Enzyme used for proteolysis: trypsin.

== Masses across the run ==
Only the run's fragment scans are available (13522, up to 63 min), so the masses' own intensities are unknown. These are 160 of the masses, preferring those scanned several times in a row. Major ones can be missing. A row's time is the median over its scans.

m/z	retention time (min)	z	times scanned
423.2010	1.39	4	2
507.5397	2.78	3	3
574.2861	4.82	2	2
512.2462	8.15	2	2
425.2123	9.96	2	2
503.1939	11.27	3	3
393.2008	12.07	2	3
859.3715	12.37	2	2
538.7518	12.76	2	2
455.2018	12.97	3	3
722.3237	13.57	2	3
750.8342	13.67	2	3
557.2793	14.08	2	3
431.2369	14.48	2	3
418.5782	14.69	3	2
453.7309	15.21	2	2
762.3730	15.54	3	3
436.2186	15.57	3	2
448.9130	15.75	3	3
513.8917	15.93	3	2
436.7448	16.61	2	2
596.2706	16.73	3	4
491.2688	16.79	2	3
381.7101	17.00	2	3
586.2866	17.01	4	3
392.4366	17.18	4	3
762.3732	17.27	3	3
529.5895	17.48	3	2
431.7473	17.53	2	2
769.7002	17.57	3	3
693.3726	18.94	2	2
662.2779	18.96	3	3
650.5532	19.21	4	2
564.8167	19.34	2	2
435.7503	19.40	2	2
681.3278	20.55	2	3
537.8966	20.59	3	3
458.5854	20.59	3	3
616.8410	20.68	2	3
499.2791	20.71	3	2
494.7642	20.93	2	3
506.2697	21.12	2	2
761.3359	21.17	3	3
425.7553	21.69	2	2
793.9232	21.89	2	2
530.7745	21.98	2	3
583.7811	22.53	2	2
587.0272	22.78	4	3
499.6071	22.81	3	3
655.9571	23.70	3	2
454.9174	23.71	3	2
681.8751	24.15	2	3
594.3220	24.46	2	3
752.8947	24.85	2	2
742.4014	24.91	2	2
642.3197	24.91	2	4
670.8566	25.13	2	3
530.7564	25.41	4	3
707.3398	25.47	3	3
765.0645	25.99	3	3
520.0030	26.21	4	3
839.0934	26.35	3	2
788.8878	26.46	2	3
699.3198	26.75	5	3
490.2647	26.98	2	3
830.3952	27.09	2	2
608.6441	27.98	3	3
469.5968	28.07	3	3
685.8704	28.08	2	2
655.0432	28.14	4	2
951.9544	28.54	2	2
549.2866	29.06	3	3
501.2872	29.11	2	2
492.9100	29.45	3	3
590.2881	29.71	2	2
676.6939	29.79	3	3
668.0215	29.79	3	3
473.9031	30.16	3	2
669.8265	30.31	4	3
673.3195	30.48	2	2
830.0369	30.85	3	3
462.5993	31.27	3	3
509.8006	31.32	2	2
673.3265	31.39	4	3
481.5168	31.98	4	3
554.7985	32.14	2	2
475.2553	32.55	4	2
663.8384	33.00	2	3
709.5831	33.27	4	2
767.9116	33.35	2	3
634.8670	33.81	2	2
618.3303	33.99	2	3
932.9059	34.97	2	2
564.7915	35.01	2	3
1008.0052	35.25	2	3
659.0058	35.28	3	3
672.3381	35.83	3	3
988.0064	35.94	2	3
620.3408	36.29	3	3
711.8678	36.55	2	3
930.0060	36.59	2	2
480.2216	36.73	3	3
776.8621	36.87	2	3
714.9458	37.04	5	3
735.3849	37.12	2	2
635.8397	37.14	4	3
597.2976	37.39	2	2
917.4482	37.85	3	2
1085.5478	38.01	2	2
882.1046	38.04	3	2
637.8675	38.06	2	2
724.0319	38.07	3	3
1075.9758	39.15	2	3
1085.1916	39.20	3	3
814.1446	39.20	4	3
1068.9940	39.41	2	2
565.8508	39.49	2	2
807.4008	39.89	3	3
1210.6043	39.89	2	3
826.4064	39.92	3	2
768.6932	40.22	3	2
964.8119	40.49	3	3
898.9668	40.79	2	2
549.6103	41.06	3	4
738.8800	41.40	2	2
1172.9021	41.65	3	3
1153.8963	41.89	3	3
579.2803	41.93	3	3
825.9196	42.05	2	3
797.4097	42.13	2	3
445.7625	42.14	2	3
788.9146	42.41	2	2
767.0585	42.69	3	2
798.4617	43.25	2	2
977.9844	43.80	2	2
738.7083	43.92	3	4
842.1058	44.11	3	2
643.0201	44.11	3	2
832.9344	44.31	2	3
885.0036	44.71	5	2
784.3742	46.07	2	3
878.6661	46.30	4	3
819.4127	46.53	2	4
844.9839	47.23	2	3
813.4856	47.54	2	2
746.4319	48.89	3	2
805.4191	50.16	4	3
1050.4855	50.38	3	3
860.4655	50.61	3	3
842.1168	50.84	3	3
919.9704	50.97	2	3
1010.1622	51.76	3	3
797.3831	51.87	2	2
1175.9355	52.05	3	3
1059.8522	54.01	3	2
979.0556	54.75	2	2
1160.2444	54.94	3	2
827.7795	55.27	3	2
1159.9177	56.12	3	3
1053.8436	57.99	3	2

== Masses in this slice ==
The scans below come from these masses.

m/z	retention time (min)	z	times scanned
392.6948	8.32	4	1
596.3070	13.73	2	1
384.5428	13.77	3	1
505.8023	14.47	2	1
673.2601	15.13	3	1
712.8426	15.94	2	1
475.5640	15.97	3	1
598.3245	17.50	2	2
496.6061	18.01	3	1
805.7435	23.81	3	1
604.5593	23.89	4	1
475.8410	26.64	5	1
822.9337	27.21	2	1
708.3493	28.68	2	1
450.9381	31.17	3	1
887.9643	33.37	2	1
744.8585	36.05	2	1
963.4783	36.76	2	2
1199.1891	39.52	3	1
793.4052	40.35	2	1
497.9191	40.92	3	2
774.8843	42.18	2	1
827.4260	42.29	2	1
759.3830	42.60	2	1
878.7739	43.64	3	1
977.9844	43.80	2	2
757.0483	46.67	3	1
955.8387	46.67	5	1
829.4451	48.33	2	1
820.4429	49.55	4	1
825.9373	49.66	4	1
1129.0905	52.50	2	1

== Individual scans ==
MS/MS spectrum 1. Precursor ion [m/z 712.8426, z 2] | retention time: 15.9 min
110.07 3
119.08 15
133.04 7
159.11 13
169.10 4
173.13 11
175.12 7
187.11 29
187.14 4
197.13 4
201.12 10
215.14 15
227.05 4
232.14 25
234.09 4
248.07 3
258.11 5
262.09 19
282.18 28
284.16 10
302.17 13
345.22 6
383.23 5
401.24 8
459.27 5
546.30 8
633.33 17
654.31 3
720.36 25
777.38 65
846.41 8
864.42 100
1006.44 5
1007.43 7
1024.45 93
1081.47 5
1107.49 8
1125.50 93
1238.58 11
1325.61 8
Likeliest peptide: VSITC(cam)SGSSSNIGR
Estimated confidence: 0.99
Close rivals: n/a
Fragment annotation:
m/z 133.04: immonium C(cam)
m/z 159.11: a2
m/z 169.10: b2-18
m/z 173.13: int. SI-28
m/z 175.12: y1
m/z 187.11: b2
m/z 187.14: int. IT-28
m/z 197.13: int. IT-18
m/z 201.12: int. SI
m/z 215.14: int. IT
m/z 232.14: y2
m/z 234.09: int. TC(cam)-28
m/z 248.07: int. C(cam)S
m/z 262.09: int. TC(cam)
m/z 282.18: b3-18
m/z 284.16: int. SIT-18
m/z 302.17: int. SIT
m/z 345.22: y3
m/z 383.23: b4-18
m/z 401.24: b4
m/z 459.27: y4
m/z 546.30: y5
m/z 633.33: y6
m/z 654.31: y13-18^2
m/z 720.36: y7
m/z 777.38: y8
m/z 846.41: y9-18
m/z 864.42: y9
m/z 1006.44: y10-18
m/z 1007.43: y10-17
m/z 1024.45: y10
m/z 1107.49: y11-18
m/z 1125.50: y11
m/z 1238.58: y12
m/z 1325.61: y13

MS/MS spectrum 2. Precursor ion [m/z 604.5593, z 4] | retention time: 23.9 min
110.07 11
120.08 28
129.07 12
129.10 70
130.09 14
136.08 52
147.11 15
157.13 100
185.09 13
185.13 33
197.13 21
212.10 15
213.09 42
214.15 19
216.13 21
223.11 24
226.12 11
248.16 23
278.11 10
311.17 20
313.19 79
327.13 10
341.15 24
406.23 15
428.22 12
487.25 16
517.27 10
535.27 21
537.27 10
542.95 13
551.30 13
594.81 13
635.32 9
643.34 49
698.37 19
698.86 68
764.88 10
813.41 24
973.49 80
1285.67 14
Likeliest peptide: AIQISYNPDQPSKPNNIESATK
Estimated confidence: 0.99
Close rivals: n/a
Fragment annotation:
m/z 129.10: y1-18
m/z 130.09: y1-17
m/z 136.08: immonium Y
m/z 147.11: y1
m/z 157.13: a2
m/z 185.09: int. PS
m/z 185.13: b2
m/z 212.10: int. NP
m/z 213.09: int. PD
m/z 216.13: int. SK
m/z 226.12: int. QP
m/z 248.16: y2
m/z 278.11: int. YN
m/z 313.19: b3
m/z 327.13: int. NPD
m/z 341.15: int. PDQ
m/z 406.23: y4
m/z 487.25: y9^2
m/z 517.27: y5-18
m/z 535.27: y5
m/z 551.30: y10^2
m/z 594.81: y11^2
m/z 643.34: y12^2
m/z 698.37: y13-18^2
m/z 698.86: y13-17^2
m/z 764.88: y14^2
m/z 813.41: y15^2
m/z 973.49: y9
m/z 1285.67: y12

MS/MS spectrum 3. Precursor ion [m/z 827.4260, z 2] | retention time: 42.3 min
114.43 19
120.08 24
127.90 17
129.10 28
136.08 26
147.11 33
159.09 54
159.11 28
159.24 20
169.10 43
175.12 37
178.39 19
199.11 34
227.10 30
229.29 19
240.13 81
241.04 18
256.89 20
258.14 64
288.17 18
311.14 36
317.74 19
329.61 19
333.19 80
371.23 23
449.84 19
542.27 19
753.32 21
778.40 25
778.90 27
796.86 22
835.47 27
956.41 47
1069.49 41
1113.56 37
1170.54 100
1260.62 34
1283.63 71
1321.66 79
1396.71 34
Likeliest peptide: VSALLTLAEQTGDWK with a sodium ion in place of a proton (+21.982 Da) (unlocalised)
Estimated confidence: 0.90
Close rivals: n/a
Fragment annotation:
m/z 129.10: y1-18
m/z 147.11: y1
m/z 159.09: immonium W
m/z 159.11: a2
m/z 169.10: b2-18
m/z 240.13: b3-18
m/z 258.14: b3
m/z 333.19: y2
m/z 371.23: b4
m/z 956.41: y8
m/z 1069.49: y9
m/z 1170.54: y10
m/z 1283.63: y11
m/z 1321.66: b13
m/z 1396.71: y12

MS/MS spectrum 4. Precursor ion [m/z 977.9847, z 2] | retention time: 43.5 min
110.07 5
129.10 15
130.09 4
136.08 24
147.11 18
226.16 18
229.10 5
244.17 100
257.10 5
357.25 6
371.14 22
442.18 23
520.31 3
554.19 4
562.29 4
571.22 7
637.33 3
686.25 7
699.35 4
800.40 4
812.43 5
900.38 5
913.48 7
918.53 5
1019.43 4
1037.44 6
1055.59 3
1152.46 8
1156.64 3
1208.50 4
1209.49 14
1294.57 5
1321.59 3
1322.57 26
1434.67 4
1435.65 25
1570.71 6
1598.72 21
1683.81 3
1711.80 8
Likeliest peptide: FLDGNELTLADC(cam)NLLPK, carrying a sodium ion in place of a proton (+21.982 Da) at an undetermined site
Estimated confidence: 0.40
Close rivals: n/a
Fragment annotation:
m/z 129.10: y1-18
m/z 130.09: y1-17
m/z 147.11: y1
m/z 226.16: y2-18
m/z 244.17: y2
m/z 357.25: y3
m/z 1570.71: a14
m/z 1598.72: b14
m/z 1683.81: a15
m/z 1711.80: b15

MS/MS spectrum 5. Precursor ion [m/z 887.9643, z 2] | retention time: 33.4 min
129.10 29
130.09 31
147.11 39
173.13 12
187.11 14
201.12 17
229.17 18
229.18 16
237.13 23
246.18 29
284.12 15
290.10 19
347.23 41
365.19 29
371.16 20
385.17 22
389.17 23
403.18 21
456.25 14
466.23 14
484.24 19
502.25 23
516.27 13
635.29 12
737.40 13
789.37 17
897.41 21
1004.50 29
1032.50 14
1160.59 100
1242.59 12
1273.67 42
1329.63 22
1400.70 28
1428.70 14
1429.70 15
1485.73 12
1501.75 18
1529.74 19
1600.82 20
Likeliest peptide: unknown

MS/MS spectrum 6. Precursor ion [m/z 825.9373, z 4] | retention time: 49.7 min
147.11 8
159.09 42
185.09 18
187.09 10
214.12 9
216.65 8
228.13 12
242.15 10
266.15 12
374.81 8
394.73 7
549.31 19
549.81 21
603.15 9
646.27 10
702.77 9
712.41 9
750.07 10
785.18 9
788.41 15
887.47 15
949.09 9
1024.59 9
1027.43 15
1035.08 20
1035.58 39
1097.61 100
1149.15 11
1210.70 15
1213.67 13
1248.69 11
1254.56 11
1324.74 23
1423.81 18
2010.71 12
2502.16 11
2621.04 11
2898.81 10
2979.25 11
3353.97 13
Likeliest peptide: ETWTTSVAEVQPSVLQVVNLPLVERPVC(cam)K with a sodium ion in place of a proton (+21.982 Da) (unlocalised)
Estimated confidence: 0.40
Close rivals: n/a
Fragment annotation:
m/z 147.11: y1
m/z 159.09: immonium W
m/z 185.09: int. PS
m/z 214.12: int. VN
m/z 228.13: int. VQ
m/z 242.15: int. LQ
m/z 549.31: y9^2
m/z 549.81: y9^2+i
m/z 712.41: y12^2
m/z 788.41: y6
m/z 887.47: y7
m/z 1027.43: b9
m/z 1097.61: y9
m/z 1210.70: y10
m/z 1248.69: y22^2
m/z 1254.56: b11
m/z 1324.74: y11
m/z 1423.81: y12

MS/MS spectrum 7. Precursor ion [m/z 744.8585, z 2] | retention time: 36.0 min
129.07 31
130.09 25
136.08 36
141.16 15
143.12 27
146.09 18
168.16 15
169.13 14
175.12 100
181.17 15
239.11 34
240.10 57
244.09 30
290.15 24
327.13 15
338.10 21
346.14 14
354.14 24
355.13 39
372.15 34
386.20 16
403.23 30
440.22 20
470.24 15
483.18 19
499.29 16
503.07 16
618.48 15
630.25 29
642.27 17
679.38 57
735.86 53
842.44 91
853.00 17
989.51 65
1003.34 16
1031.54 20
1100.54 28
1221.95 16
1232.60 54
Likeliest peptide: QQDQFYYLLDR
Estimated confidence: 0.99
Close rivals: n/a
Fragment annotation:
m/z 136.08: immonium Y
m/z 175.12: y1
m/z 239.11: b2-18
m/z 240.10: b2-17
m/z 244.09: int. QD
m/z 290.15: y2
m/z 327.13: int. YY
m/z 354.14: b3-18
m/z 355.13: b3-17
m/z 372.15: b3
m/z 386.20: y3-17
m/z 403.23: y3
m/z 440.22: int. YYL
m/z 483.18: b4-17
m/z 499.29: y4-17
m/z 630.25: b5-17
m/z 679.38: y5
m/z 735.86: prec-18^2
m/z 842.44: y6
m/z 989.51: y7
m/z 1100.54: y8-17
m/z 1232.60: y9

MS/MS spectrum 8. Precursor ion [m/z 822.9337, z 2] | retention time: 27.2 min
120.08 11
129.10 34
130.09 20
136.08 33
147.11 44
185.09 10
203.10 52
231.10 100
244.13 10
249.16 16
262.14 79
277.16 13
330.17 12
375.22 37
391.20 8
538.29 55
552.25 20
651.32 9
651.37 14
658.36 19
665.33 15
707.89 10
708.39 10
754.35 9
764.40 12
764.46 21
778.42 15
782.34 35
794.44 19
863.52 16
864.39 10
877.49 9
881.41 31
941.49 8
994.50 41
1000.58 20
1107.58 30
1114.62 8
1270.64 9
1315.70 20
Likeliest peptide: TEVSNNHVLIYLDK
Estimated confidence: 0.99
Close rivals: n/a
Fragment annotation:
m/z 129.10: y1-18
m/z 130.09: y1-17
m/z 136.08: immonium Y
m/z 147.11: y1
m/z 203.10: a2
m/z 231.10: b2
m/z 244.13: y2-18
m/z 249.16: int. IY-28
m/z 262.14: y2
m/z 277.16: int. IY
m/z 330.17: b3
m/z 375.22: y3
m/z 538.29: y4
m/z 651.37: y5
m/z 658.36: y11^2
m/z 707.89: y12^2
m/z 708.39: y12^2+i
m/z 754.35: a7
m/z 764.46: y6
m/z 782.34: b7
m/z 863.52: y7
m/z 864.39: b8-17
m/z 881.41: b8
m/z 994.50: b9
m/z 1000.58: y8
m/z 1107.58: b10
m/z 1114.62: y9
m/z 1270.64: b11
m/z 1315.70: y11

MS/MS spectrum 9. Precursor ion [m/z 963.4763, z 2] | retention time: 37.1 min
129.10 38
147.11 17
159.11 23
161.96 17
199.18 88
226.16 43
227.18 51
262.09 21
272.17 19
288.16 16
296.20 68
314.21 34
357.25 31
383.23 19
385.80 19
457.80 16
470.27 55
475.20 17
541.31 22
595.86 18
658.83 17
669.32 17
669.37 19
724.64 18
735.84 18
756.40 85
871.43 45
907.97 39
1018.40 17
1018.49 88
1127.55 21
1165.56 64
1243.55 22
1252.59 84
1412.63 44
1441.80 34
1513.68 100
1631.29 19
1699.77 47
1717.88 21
Likeliest peptide: IISVTC(cam)SFFN(deam)SQAPTPR
Estimated confidence: 0.99
Close rivals: n/a
Fragment annotation:
m/z 199.18: a2
m/z 227.18: b2
m/z 262.09: int. TC(cam)
m/z 272.17: y2
m/z 288.16: int. SVT
m/z 296.20: b3-18
m/z 314.21: b3
m/z 470.27: y4
m/z 541.31: y5
m/z 669.37: y6
m/z 756.40: y7
m/z 871.43: y8
m/z 1018.49: y9
m/z 1165.56: y10
m/z 1252.59: y11
m/z 1412.63: y12
m/z 1513.68: y13
m/z 1699.77: y15

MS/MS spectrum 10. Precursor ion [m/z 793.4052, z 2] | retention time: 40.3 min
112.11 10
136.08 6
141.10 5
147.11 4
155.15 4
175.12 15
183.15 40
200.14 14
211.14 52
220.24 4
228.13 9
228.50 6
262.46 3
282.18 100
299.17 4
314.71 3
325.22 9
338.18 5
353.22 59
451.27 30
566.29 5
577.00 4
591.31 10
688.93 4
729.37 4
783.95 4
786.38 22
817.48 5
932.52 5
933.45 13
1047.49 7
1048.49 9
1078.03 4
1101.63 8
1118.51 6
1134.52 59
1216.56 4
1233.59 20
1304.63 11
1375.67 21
Likeliest peptide: (+26)-LAAAVSNFGYDLYR
Estimated confidence: 0.85
Close rivals: n/a
Fragment annotation:
m/z 112.11: a1
m/z 136.08: immonium Y
m/z 175.12: y1
m/z 183.15: a2
m/z 211.14: b2
m/z 282.18: b3
m/z 325.22: a4
m/z 338.18: y2
m/z 353.22: b4
m/z 451.27: y3
m/z 566.29: y4
m/z 786.38: y6
m/z 933.45: y7
m/z 1047.49: y8
m/z 1048.49: y8+i
m/z 1118.51: b11-17
m/z 1134.52: y9
m/z 1216.56: y10-17
m/z 1233.59: y10
m/z 1304.63: y11
m/z 1375.67: y12

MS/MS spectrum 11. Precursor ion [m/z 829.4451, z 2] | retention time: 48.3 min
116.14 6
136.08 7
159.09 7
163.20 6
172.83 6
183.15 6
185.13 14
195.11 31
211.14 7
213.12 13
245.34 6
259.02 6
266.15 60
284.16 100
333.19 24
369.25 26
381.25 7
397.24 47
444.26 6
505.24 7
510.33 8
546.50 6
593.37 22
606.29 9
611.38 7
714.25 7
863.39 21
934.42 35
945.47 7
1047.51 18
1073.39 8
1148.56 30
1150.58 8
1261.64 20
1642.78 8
Likeliest peptide: (+26)-VSALLTLAEQTGDWK
Estimated confidence: 0.90
Close rivals: n/a
Fragment annotation:
m/z 159.09: immonium W
m/z 185.13: a2
m/z 195.11: b2-18
m/z 213.12: b2
m/z 266.15: b3-18
m/z 284.16: b3
m/z 333.19: y2
m/z 369.25: a4
m/z 397.24: b4
m/z 505.24: y4
m/z 510.33: b5
m/z 593.37: b6-18
m/z 606.29: y5
m/z 611.38: b6
m/z 863.39: y7
m/z 934.42: y8
m/z 1047.51: y9
m/z 1148.56: y10
m/z 1261.64: y11

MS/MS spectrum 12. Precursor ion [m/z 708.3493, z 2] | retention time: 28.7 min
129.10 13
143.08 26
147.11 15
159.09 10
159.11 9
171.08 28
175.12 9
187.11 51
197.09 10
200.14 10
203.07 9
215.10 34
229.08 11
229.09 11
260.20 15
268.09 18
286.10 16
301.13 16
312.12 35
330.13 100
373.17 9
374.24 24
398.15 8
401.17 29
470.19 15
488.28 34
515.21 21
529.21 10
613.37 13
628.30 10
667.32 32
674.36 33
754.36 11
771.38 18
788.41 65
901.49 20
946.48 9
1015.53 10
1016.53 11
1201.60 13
Likeliest peptide: (+26)-TSDANINWNNLK
Estimated confidence: 0.90
Close rivals: n/a
Fragment annotation:
m/z 129.10: y1-18
m/z 147.11: y1
m/z 159.09: immonium W
m/z 187.11: a2
m/z 197.09: b2-18
m/z 203.07: int. SD
m/z 215.10: b2
m/z 229.09: int. NN
m/z 260.20: y2
m/z 301.13: int. NW
m/z 312.12: b3-18
m/z 330.13: b3
m/z 373.17: a4
m/z 374.24: y3
m/z 401.17: b4
m/z 488.28: y4
m/z 515.21: b5
m/z 529.21: int. NWNN
m/z 628.30: b6
m/z 674.36: y5
m/z 771.38: y6-17
m/z 788.41: y6
m/z 901.49: y7
m/z 1015.53: y8
m/z 1016.53: y8+i
m/z 1201.60: y10

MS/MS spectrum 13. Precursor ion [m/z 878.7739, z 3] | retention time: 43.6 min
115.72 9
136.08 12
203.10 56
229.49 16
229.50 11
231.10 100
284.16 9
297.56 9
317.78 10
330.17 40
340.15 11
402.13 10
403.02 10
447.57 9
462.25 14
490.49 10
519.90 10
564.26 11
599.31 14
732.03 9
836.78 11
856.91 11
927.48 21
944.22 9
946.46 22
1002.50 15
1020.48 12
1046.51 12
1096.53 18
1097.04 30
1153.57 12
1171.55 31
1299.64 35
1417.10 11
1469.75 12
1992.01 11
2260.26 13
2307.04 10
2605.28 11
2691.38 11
Likeliest peptide: TEVLTSLYEEAVKEDNTIHWTR
Estimated confidence: 0.90
Close rivals: n/a
Fragment annotation:
m/z 136.08: immonium Y
m/z 203.10: a2
m/z 231.10: b2
m/z 330.17: b3
m/z 462.25: y3
m/z 599.31: y4
m/z 927.48: y7
m/z 1002.50: y16^2
m/z 1096.53: y18^2
m/z 1097.04: y18^2+i
m/z 1171.55: y9
m/z 1299.64: y10
m/z 1469.75: y12

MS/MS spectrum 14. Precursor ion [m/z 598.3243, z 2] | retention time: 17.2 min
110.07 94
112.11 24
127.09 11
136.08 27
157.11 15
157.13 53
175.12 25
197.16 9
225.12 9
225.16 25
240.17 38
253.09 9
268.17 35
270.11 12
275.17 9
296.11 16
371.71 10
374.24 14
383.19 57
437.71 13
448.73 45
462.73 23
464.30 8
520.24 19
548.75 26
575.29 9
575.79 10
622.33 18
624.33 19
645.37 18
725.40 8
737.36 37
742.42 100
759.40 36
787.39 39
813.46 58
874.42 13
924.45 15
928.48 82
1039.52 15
Likeliest peptide: (+26)-LQDAPSGQVVR
Estimated confidence: 0.90
Close rivals: n/a
Fragment annotation:
m/z 112.11: a1
m/z 157.11: y1-18
m/z 175.12: y1
m/z 240.17: a2
m/z 268.17: b2
m/z 371.71: y7^2
m/z 383.19: b3
m/z 645.37: y6
m/z 725.40: y7-17
m/z 742.42: y7
m/z 813.46: y8
m/z 928.48: y9
m/z 1039.52: y10-17

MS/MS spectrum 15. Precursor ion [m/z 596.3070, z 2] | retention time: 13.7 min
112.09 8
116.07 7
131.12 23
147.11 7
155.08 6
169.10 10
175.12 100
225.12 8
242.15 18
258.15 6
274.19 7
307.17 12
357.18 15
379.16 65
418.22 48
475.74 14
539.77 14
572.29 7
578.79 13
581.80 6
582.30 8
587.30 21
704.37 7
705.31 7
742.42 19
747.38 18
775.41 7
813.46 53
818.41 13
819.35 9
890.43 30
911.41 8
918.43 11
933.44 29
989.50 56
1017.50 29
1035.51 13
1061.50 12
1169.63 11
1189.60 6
Compared with scan 14, this peptide measures about 4.03 Da lighter. Shared peaks include scan 14's y1, y7 and y8. Moved by the same mass: that scan's b3 to 379.16.
Likeliest peptide: LQDAPSGQVVR + a sodium ion in place of a proton (+21.982 Da) (site open)
Estimated confidence: 0.90
Close rivals: n/a
Fragment annotation:
m/z 112.09: immonium R-17
m/z 169.10: int. AP
m/z 175.12: y1
m/z 225.12: b2-17
m/z 242.15: b2
m/z 274.19: y2
m/z 379.16: b3
m/z 475.74: y9^2
m/z 539.77: y10^2
m/z 587.30: prec-18^2
m/z 742.42: y7
m/z 813.46: y8
m/z 819.35: b8
m/z 890.43: a9
m/z 918.43: b9
m/z 933.44: y9-17
m/z 989.50: a10
m/z 1017.50: b10
m/z 1061.50: y10-17

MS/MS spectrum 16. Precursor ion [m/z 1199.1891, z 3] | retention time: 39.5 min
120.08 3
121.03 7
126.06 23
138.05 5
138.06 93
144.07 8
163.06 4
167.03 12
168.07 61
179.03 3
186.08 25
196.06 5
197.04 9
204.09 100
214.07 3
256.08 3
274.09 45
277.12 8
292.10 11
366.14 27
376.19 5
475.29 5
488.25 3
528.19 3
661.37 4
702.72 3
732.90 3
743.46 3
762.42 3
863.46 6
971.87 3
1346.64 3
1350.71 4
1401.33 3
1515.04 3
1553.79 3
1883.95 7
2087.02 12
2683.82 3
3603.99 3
Likeliest peptide: no peptide assigned

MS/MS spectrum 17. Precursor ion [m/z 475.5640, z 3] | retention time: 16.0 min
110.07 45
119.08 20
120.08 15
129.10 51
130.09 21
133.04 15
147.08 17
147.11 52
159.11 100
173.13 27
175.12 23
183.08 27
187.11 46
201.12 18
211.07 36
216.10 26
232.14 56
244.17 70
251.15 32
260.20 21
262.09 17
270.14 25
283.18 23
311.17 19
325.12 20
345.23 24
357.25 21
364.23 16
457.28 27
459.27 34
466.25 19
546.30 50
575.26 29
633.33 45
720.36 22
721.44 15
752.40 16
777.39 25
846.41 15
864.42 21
Same neutral mass as scan 1, in a different charge state and at about the same time. Recurring here: that scan's y2, y3, y4, y5, y6, y7, y8 and y9.
Likeliest peptide: VSITC(cam)SGSSSNIGR
Estimated confidence: 0.99
Close rivals: n/a
Fragment annotation:
m/z 133.04: immonium C(cam)
m/z 159.11: a2
m/z 175.12: y1
m/z 187.11: b2
m/z 232.14: y2
m/z 345.23: y3
m/z 459.27: y4
m/z 546.30: y5
m/z 633.33: y6
m/z 720.36: y7
m/z 777.39: y8
m/z 846.41: y9-18
m/z 864.42: y9

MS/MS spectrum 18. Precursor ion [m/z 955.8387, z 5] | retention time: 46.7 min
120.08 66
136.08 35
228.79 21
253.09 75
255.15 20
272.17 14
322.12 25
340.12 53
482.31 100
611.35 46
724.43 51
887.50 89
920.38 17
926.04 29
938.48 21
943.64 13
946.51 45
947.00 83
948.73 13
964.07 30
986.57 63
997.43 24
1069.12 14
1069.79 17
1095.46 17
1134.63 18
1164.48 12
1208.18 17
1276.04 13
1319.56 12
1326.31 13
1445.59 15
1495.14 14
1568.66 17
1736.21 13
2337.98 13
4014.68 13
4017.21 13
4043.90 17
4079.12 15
Likeliest peptide: unknown

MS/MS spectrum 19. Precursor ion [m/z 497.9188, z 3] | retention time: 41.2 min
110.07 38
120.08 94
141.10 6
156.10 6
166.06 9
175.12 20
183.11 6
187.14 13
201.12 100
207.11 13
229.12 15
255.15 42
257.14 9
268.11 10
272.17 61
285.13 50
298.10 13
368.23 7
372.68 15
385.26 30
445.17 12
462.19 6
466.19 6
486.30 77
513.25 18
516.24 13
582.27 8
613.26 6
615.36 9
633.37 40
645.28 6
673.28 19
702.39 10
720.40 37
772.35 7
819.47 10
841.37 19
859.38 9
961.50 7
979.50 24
Likeliest peptide: DLFHC(cam)VSFTLPR
Estimated confidence: 0.99
Close rivals: n/a
Fragment annotation:
m/z 110.07: immonium H
m/z 120.08: immonium F
m/z 175.12: y1
m/z 201.12: a2
m/z 229.12: b2
m/z 255.15: y2-17
m/z 257.14: int. FH-28
m/z 272.17: y2
m/z 285.13: int. FH
m/z 298.10: int. HC(cam)
m/z 368.23: y3-17
m/z 385.26: y3
m/z 445.17: int. FHC(cam)
m/z 486.30: y4
m/z 513.25: b4
m/z 615.36: y5-18
m/z 633.37: y5
m/z 645.28: a5
m/z 673.28: b5
m/z 702.39: y6-18
m/z 720.40: y6
m/z 772.35: b6
m/z 819.47: y7
m/z 841.37: b7-18
m/z 859.38: b7
m/z 961.50: y8-18
m/z 979.50: y8

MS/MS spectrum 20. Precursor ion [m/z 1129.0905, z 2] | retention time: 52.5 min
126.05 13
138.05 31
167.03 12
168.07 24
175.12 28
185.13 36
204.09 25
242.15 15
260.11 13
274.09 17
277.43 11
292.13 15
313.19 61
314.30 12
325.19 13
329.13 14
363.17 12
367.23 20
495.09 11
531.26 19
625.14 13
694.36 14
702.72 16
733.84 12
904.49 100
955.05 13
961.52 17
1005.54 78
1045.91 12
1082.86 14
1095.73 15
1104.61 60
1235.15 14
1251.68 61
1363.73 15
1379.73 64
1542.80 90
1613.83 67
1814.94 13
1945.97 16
Likeliest peptide: ALQMSLAYQFVTPLTSMTVR
Estimated confidence: 0.99
Close rivals: n/a
Fragment annotation:
m/z 175.12: y1
m/z 185.13: b2
m/z 242.15: int. LQ
m/z 260.11: int. QM
m/z 292.13: int. YQ
m/z 313.19: b3
m/z 363.17: int. AYQ
m/z 531.26: b5
m/z 694.36: y6
m/z 904.49: y8
m/z 1005.54: y9
m/z 1104.61: y10
m/z 1251.68: y11
m/z 1379.73: y12
m/z 1542.80: y13
m/z 1613.83: y14

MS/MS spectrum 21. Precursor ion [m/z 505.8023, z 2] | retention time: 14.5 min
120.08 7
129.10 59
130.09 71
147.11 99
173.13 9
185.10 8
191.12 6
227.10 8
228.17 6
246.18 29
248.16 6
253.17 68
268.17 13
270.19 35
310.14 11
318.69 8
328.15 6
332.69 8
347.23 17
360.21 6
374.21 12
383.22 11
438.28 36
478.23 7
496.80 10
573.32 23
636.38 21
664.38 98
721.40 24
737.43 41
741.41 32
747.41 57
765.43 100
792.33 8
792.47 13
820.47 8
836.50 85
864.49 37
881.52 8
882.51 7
Likeliest peptide: IRPAPETVK
Estimated confidence: 0.99
Close rivals: n/a
Fragment annotation:
m/z 129.10: y1-18
m/z 130.09: y1-17
m/z 147.11: y1
m/z 227.10: int. PE
m/z 228.17: y2-18
m/z 246.18: y2
m/z 253.17: b2-17
m/z 268.17: b5^2
m/z 270.19: b2
m/z 310.14: int. PET-18
m/z 328.15: int. PET
m/z 332.69: b6^2
m/z 347.23: y3
m/z 374.21: b7-18^2
m/z 383.22: b7^2
m/z 438.28: b4
m/z 496.80: prec-18^2
m/z 573.32: y5
m/z 636.38: a6
m/z 664.38: b6
m/z 737.43: a7
m/z 741.41: y7
m/z 747.41: b7-18
m/z 765.43: b7
m/z 836.50: a8
m/z 864.49: b8

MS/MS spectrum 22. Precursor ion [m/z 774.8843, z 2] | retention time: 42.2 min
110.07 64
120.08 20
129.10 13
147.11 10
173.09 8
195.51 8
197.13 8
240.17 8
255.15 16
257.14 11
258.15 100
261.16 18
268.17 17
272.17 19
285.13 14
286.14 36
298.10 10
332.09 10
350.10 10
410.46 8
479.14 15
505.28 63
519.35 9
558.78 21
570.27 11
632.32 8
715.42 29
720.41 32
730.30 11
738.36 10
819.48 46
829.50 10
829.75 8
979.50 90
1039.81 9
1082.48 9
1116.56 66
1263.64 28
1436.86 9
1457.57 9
Likeliest peptide: D(cam)LFHC(cam)VSFTLPR
Estimated confidence: 0.40
Close rivals: (cam)-DLFHC(cam)VSFTLPR (0.30)
These differ only in where the modification sits.
Fragment annotation, assuming the first:
m/z 110.07: immonium H
m/z 120.08: immonium F
m/z 255.15: y2-17
m/z 257.14: int. FH-28
m/z 258.15: a2
m/z 272.17: y2
m/z 285.13: int. FH
m/z 286.14: b2
m/z 298.10: int. HC(cam)
m/z 558.78: y9^2
m/z 570.27: b4
m/z 632.32: y10^2
m/z 720.41: y6
m/z 730.30: b5
m/z 819.48: y7
m/z 979.50: y8
m/z 1116.56: y9
m/z 1263.64: y10

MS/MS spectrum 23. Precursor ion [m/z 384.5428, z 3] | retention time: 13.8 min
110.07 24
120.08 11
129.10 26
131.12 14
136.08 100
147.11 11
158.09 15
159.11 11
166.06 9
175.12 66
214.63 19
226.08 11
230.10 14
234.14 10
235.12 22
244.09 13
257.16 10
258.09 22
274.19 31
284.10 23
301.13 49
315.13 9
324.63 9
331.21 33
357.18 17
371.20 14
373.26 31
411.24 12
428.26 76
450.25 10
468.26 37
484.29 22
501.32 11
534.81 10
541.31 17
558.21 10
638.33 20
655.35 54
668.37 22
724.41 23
Likeliest peptide: LQDAPS(-h2o)GQVVR
Estimated confidence: 0.85
Close rivals: n/a
Fragment annotation:
m/z 158.09: y1-17
m/z 175.12: y1
m/z 257.16: y2-17
m/z 274.19: y2
m/z 315.13: int. QDA
m/z 357.18: b3
m/z 373.26: y3
m/z 484.29: y4-17
m/z 501.32: y4
m/z 541.31: y5-17
m/z 724.41: y7

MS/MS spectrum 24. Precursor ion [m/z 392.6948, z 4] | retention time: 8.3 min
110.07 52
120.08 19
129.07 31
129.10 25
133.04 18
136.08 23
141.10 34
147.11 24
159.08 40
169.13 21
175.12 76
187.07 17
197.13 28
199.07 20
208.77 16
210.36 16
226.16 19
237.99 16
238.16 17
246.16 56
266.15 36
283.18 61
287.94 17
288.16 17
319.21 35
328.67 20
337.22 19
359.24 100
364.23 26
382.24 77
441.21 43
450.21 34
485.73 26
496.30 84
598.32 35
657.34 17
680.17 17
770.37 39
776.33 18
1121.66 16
Likeliest peptide: (cam)-KPVTDAENC(cam)HLAR
Estimated confidence: 0.40
Close rivals: K(cam)PVTDAENC(cam)HLAR (0.10); KPVTD(cam)AENC(cam)HLAR (0.05)
These differ only in where the modification sits.
Fragment annotation, assuming the first:
m/z 110.07: immonium H
m/z 133.04: immonium C(cam)
m/z 159.08: int. DA-28
m/z 169.13: int. PV-28
m/z 175.12: y1
m/z 187.07: int. DA
m/z 197.13: int. PV
m/z 246.16: y2
m/z 266.15: b2-17
m/z 283.18: b2
m/z 328.67: y5^2
m/z 359.24: y3
m/z 364.23: b3-18
m/z 382.24: b3
m/z 441.21: y7-18^2
m/z 450.21: y7^2
m/z 485.73: y8^2
m/z 496.30: y4
m/z 598.32: b5
m/z 770.37: y6

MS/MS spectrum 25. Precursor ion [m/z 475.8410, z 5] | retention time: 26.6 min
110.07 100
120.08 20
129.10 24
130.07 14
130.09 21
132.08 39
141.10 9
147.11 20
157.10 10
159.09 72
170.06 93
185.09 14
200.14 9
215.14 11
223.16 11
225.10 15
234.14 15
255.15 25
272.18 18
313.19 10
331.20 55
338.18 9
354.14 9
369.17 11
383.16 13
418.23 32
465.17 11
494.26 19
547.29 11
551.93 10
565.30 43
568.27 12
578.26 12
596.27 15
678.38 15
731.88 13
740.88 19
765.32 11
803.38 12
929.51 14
Likeliest peptide: WLEESHIPATHTASHIFSPSK
Estimated confidence: 0.90
Close rivals: n/a
Fragment annotation:
m/z 110.07: immonium H
m/z 120.08: immonium F
m/z 129.10: y1-18
m/z 130.09: y1-17
m/z 147.11: y1
m/z 157.10: y3-18^2
m/z 159.09: immonium W
m/z 185.09: int. SP
m/z 225.10: int. SH
m/z 234.14: y2
m/z 272.18: a2
m/z 313.19: y3-18
m/z 331.20: y3
m/z 338.18: int. SHI
m/z 354.14: int. ESH
m/z 418.23: y4
m/z 494.26: y14^3
m/z 547.29: y5-18
m/z 565.30: y5
m/z 678.38: y6
m/z 731.88: y14-18^2
m/z 740.88: y14^2

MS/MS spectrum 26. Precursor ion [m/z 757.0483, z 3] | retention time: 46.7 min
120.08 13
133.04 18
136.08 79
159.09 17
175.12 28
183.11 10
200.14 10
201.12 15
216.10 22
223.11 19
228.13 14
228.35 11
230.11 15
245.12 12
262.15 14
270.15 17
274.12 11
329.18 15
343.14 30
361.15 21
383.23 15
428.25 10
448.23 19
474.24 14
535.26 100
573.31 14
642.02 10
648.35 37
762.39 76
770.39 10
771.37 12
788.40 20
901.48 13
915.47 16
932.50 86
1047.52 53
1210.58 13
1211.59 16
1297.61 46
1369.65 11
Likeliest peptide: LSC(cam)LVTNLASYDGLNISWSR
Estimated confidence: 0.99
Close rivals: n/a
Fragment annotation:
m/z 133.04: immonium C(cam)
m/z 136.08: immonium Y
m/z 159.09: immonium W
m/z 175.12: y1
m/z 183.11: b2-18
m/z 200.14: int. NL-28
m/z 201.12: b2
m/z 216.10: int. TN
m/z 228.13: int. NL
m/z 245.12: y2-17
m/z 262.15: y2
m/z 274.12: int. C(cam)L
m/z 329.18: int. TNL
m/z 343.14: b3-18
m/z 361.15: b3
m/z 428.25: int. LVTN
m/z 448.23: y3
m/z 474.24: b4
m/z 535.26: y4
m/z 573.31: b5
m/z 648.35: y5
m/z 762.39: y6
m/z 770.39: b7-18
m/z 771.37: b7-17
m/z 788.40: b7
m/z 901.48: b8
m/z 915.47: y8-17
m/z 932.50: y8
m/z 1047.52: y9
m/z 1210.58: y10
m/z 1211.59: y10+i
m/z 1297.61: y11

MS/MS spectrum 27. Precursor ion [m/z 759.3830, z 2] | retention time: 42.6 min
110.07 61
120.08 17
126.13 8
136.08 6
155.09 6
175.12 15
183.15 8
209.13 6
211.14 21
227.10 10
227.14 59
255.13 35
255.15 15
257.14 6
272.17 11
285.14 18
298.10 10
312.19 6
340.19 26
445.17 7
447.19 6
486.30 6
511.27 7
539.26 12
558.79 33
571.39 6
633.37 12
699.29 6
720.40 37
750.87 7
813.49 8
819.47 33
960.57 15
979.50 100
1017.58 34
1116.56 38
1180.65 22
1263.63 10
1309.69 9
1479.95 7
Against scan 19, this peptide measures about 26.02 Da heavier. Shared peaks include scan 19's y1, y2, y4, y5, y6, y7 and y8. Moved by the same mass: scan 19's b2 to 255.13, b4 to 539.26, b5 to 699.29.
Likeliest peptide: (+26)-DLFHC(cam)VSFTLPR
Estimated confidence: 0.85
Close rivals: n/a
Fragment annotation:
m/z 110.07: immonium H
m/z 120.08: immonium F
m/z 175.12: y1
m/z 183.15: int. LP-28
m/z 211.14: int. LP
m/z 227.14: a2
m/z 255.13: b2
m/z 255.15: y2-17
m/z 257.14: int. FH-28
m/z 272.17: y2
m/z 285.14: int. FH
m/z 298.10: int. HC(cam)
m/z 312.19: int. TLP
m/z 445.17: int. FHC(cam)
m/z 486.30: y4
m/z 511.27: a4
m/z 539.26: b4
m/z 558.79: y9^2
m/z 633.37: y5
m/z 699.29: b5
m/z 720.40: y6
m/z 750.87: prec-17^2
m/z 819.47: y7
m/z 979.50: y8
m/z 1116.56: y9
m/z 1263.63: y10

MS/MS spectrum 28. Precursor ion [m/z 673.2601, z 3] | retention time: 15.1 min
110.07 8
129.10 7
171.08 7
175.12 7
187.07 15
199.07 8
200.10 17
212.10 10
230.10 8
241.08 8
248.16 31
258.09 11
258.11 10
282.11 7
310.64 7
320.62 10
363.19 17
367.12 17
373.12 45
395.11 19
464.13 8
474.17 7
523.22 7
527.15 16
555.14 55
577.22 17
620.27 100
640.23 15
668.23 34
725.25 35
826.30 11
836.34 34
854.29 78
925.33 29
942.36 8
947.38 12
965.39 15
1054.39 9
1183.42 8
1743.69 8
Likeliest peptide: C(pyrocam)GGHC(cam)IGEAQESEPC(cam)DTK
Estimated confidence: 0.70
Close rivals: n/a
Fragment annotation:
m/z 110.07: immonium H
m/z 129.10: y1-18
m/z 187.07: int. GE
m/z 200.10: int. AQ
m/z 230.10: int. PC(cam)-28
m/z 248.16: y2
m/z 258.09: int. PC(cam)
m/z 258.11: int. QE
m/z 310.64: y5^2
m/z 363.19: y3
m/z 367.12: a4
m/z 373.12: int. PC(cam)D
m/z 395.11: b4
m/z 474.17: int. SEPC(cam)
m/z 523.22: y4
m/z 527.15: a5
m/z 555.14: b5
m/z 620.27: y5
m/z 640.23: a6
m/z 668.23: b6
m/z 725.25: b7
m/z 826.30: a8
m/z 836.34: y7
m/z 854.29: b8
m/z 925.33: b9
m/z 947.38: y8-18
m/z 965.39: y8
m/z 1743.69: y15-17

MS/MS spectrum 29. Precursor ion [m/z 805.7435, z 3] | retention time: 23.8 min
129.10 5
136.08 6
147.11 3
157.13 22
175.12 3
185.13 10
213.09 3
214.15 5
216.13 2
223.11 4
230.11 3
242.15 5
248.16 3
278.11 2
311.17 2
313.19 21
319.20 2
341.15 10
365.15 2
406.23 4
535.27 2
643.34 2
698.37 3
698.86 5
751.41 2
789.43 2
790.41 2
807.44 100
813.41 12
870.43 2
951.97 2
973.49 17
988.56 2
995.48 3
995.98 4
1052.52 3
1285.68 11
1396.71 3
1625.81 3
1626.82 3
The same neutral mass as scan 2, in a different charge state and at about the same time. Shared peaks include scan 2's y1, y2, y4, y5, y9, y12, y12^2 and y15^2.
Likeliest peptide: AIQISYNPDQPSKPNNIESATK
Estimated confidence: 0.99
Close rivals: n/a
Fragment annotation:
m/z 129.10: y1-18
m/z 136.08: immonium Y
m/z 147.11: y1
m/z 157.13: a2
m/z 185.13: b2
m/z 213.09: int. PD
m/z 214.15: int. IQ-28
m/z 216.13: int. SK
m/z 242.15: int. IQ
m/z 248.16: y2
m/z 278.11: int. YN
m/z 313.19: b3
m/z 319.20: y3
m/z 341.15: int. PDQ
m/z 365.15: int. SYN
m/z 406.23: y4
m/z 535.27: y5
m/z 643.34: y12^2
m/z 698.37: y13-18^2
m/z 698.86: y13-17^2
m/z 790.41: b7
m/z 813.41: y15^2
m/z 870.43: y16^2
m/z 951.97: y17^2
m/z 973.49: y9
m/z 995.48: y18^2
m/z 995.98: y18^2+i
m/z 1285.68: y12
m/z 1396.71: y13-17
m/z 1625.81: y15
m/z 1626.82: y15+i

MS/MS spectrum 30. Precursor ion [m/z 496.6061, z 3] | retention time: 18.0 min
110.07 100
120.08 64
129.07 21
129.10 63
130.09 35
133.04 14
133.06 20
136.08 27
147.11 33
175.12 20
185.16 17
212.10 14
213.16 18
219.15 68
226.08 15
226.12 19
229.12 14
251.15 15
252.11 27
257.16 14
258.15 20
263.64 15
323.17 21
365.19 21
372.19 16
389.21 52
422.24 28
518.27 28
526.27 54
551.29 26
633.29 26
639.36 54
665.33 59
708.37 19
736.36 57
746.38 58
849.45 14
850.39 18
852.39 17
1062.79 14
Likeliest peptide: PPQVENAIIHNQK
Estimated confidence: 0.99
Close rivals: n/a
Fragment annotation:
m/z 110.07: immonium H
m/z 129.10: y1-18
m/z 130.09: y1-17
m/z 147.11: y1
m/z 226.12: int. PQ
m/z 229.12: int. VE
m/z 251.15: int. IH
m/z 252.11: int. HN
m/z 257.16: y2-18
m/z 258.15: y2-17
m/z 263.64: y4^2
m/z 323.17: b3
m/z 365.19: int. IHN
m/z 372.19: y3-17
m/z 389.21: y3
m/z 422.24: b4
m/z 526.27: y4
m/z 551.29: b5
m/z 639.36: y5
m/z 665.33: b6
m/z 708.37: a7
m/z 736.36: b7
m/z 849.45: b8

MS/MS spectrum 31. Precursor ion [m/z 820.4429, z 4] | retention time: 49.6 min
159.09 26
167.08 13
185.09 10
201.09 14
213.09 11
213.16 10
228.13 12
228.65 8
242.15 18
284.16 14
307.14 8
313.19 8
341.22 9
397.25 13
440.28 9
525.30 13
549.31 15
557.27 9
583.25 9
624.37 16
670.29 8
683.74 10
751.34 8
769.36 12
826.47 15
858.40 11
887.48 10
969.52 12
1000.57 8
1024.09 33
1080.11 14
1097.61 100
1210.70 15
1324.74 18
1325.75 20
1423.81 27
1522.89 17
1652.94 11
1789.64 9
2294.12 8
Likeliest peptide: ETWTTSVAEVQPSVLQVVNLPLVERPVC(cam)K
Estimated confidence: 0.90
Close rivals: n/a
Fragment annotation:
m/z 159.09: immonium W
m/z 167.08: int. PS-18
m/z 185.09: int. PS
m/z 201.09: int. AE
m/z 213.09: b2-18
m/z 213.16: int. VL
m/z 228.13: int. VQ
m/z 242.15: int. LQ
m/z 284.16: int. PSV
m/z 307.14: y2
m/z 313.19: int. VVN
m/z 341.22: int. VLQ
m/z 397.25: int. PSVL
m/z 440.28: int. VLQV
m/z 525.30: int. PSVLQ
m/z 549.31: y9^2
m/z 624.37: int. PSVLQV
m/z 858.40: b8-18
m/z 887.48: y7
m/z 1000.57: y8
m/z 1024.09: y18^2
m/z 1097.61: y9
m/z 1210.70: y10
m/z 1324.74: y11
m/z 1325.75: y11+i
m/z 1423.81: y12
m/z 1522.89: y13

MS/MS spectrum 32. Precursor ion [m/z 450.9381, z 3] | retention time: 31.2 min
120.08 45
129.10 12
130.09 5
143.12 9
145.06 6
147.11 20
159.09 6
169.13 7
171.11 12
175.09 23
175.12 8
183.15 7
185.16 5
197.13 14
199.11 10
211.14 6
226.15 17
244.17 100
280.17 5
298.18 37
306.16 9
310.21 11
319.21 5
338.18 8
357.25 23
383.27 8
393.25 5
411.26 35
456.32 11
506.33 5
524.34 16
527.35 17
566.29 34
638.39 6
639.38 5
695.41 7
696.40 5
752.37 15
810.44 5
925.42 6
Likeliest peptide: TPVILN(deam)GQAVLPK
Estimated confidence: 0.95
Close rivals: n/a
Fragment annotation:
m/z 129.10: y1-18
m/z 130.09: y1-17
m/z 147.11: y1
m/z 169.13: int. PV-28
m/z 171.11: a2
m/z 183.15: int. LP-28
m/z 197.13: int. PV
m/z 199.11: b2
m/z 211.14: int. LP
m/z 226.15: y2-18
m/z 244.17: y2
m/z 280.17: b3-18
m/z 298.18: b3
m/z 310.21: int. PVI
m/z 357.25: y3
m/z 383.27: a4
m/z 393.25: b4-18
m/z 411.26: b4
m/z 456.32: y4
m/z 506.33: b5-18
m/z 524.34: b5
m/z 527.35: y5
m/z 638.39: y6-17
m/z 639.38: b6
m/z 695.41: y7-17
m/z 810.44: y8-17

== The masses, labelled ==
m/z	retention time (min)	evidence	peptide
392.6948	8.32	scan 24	(cam)-KPVTDAENC(cam)HLAR (only a guess)
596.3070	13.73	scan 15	LQDAPSGQVVR + a sodium ion in place of a proton (+21.982 Da) (site open)
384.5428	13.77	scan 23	LQDAPS(-h2o)GQVVR
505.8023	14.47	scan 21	IRPAPETVK
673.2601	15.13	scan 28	C(pyrocam)GGHC(cam)IGEAQESEPC(cam)DTK (uncertain)
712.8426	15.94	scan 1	VSITC(cam)SGSSSNIGR
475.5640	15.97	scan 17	VSITC(cam)SGSSSNIGR
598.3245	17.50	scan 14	(+26)-LQDAPSGQVVR
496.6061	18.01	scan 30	PPQVENAIIHNQK
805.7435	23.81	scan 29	AIQISYNPDQPSKPNNIESATK
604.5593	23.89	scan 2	AIQISYNPDQPSKPNNIESATK
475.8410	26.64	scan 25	WLEESHIPATHTASHIFSPSK
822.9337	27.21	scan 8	TEVSNNHVLIYLDK
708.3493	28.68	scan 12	(+26)-TSDANINWNNLK
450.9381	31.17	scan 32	TPVILN(deam)GQAVLPK
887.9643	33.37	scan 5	unlabelled
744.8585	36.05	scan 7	QQDQFYYLLDR
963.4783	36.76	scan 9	IISVTC(cam)SFFN(deam)SQAPTPR
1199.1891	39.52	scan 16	unlabelled
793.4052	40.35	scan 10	(+26)-LAAAVSNFGYDLYR
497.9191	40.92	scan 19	DLFHC(cam)VSFTLPR
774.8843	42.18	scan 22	D(cam)LFHC(cam)VSFTLPR (only a guess)
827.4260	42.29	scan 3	VSALLTLAEQTGDWK plus a sodium ion in place of a proton (+21.982 Da), site not determined
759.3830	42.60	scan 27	(+26)-DLFHC(cam)VSFTLPR
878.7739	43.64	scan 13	TEVLTSLYEEAVKEDNTIHWTR
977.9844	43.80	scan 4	FLDGNELTLADC(cam)NLLPK with a sodium ion in place of a proton (+21.982 Da) (unlocalised) (only a guess)
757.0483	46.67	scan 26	LSC(cam)LVTNLASYDGLNISWSR
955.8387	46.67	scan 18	unlabelled
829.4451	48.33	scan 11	(+26)-VSALLTLAEQTGDWK
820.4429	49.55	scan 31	ETWTTSVAEVQPSVLQVVNLPLVERPVC(cam)K
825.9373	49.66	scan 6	ETWTTSVAEVQPSVLQVVNLPLVERPVC(cam)K + a sodium ion in place of a proton (+21.982 Da) (site open) (only a guess)
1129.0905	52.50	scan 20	ALQMSLAYQFVTPLTSMTVR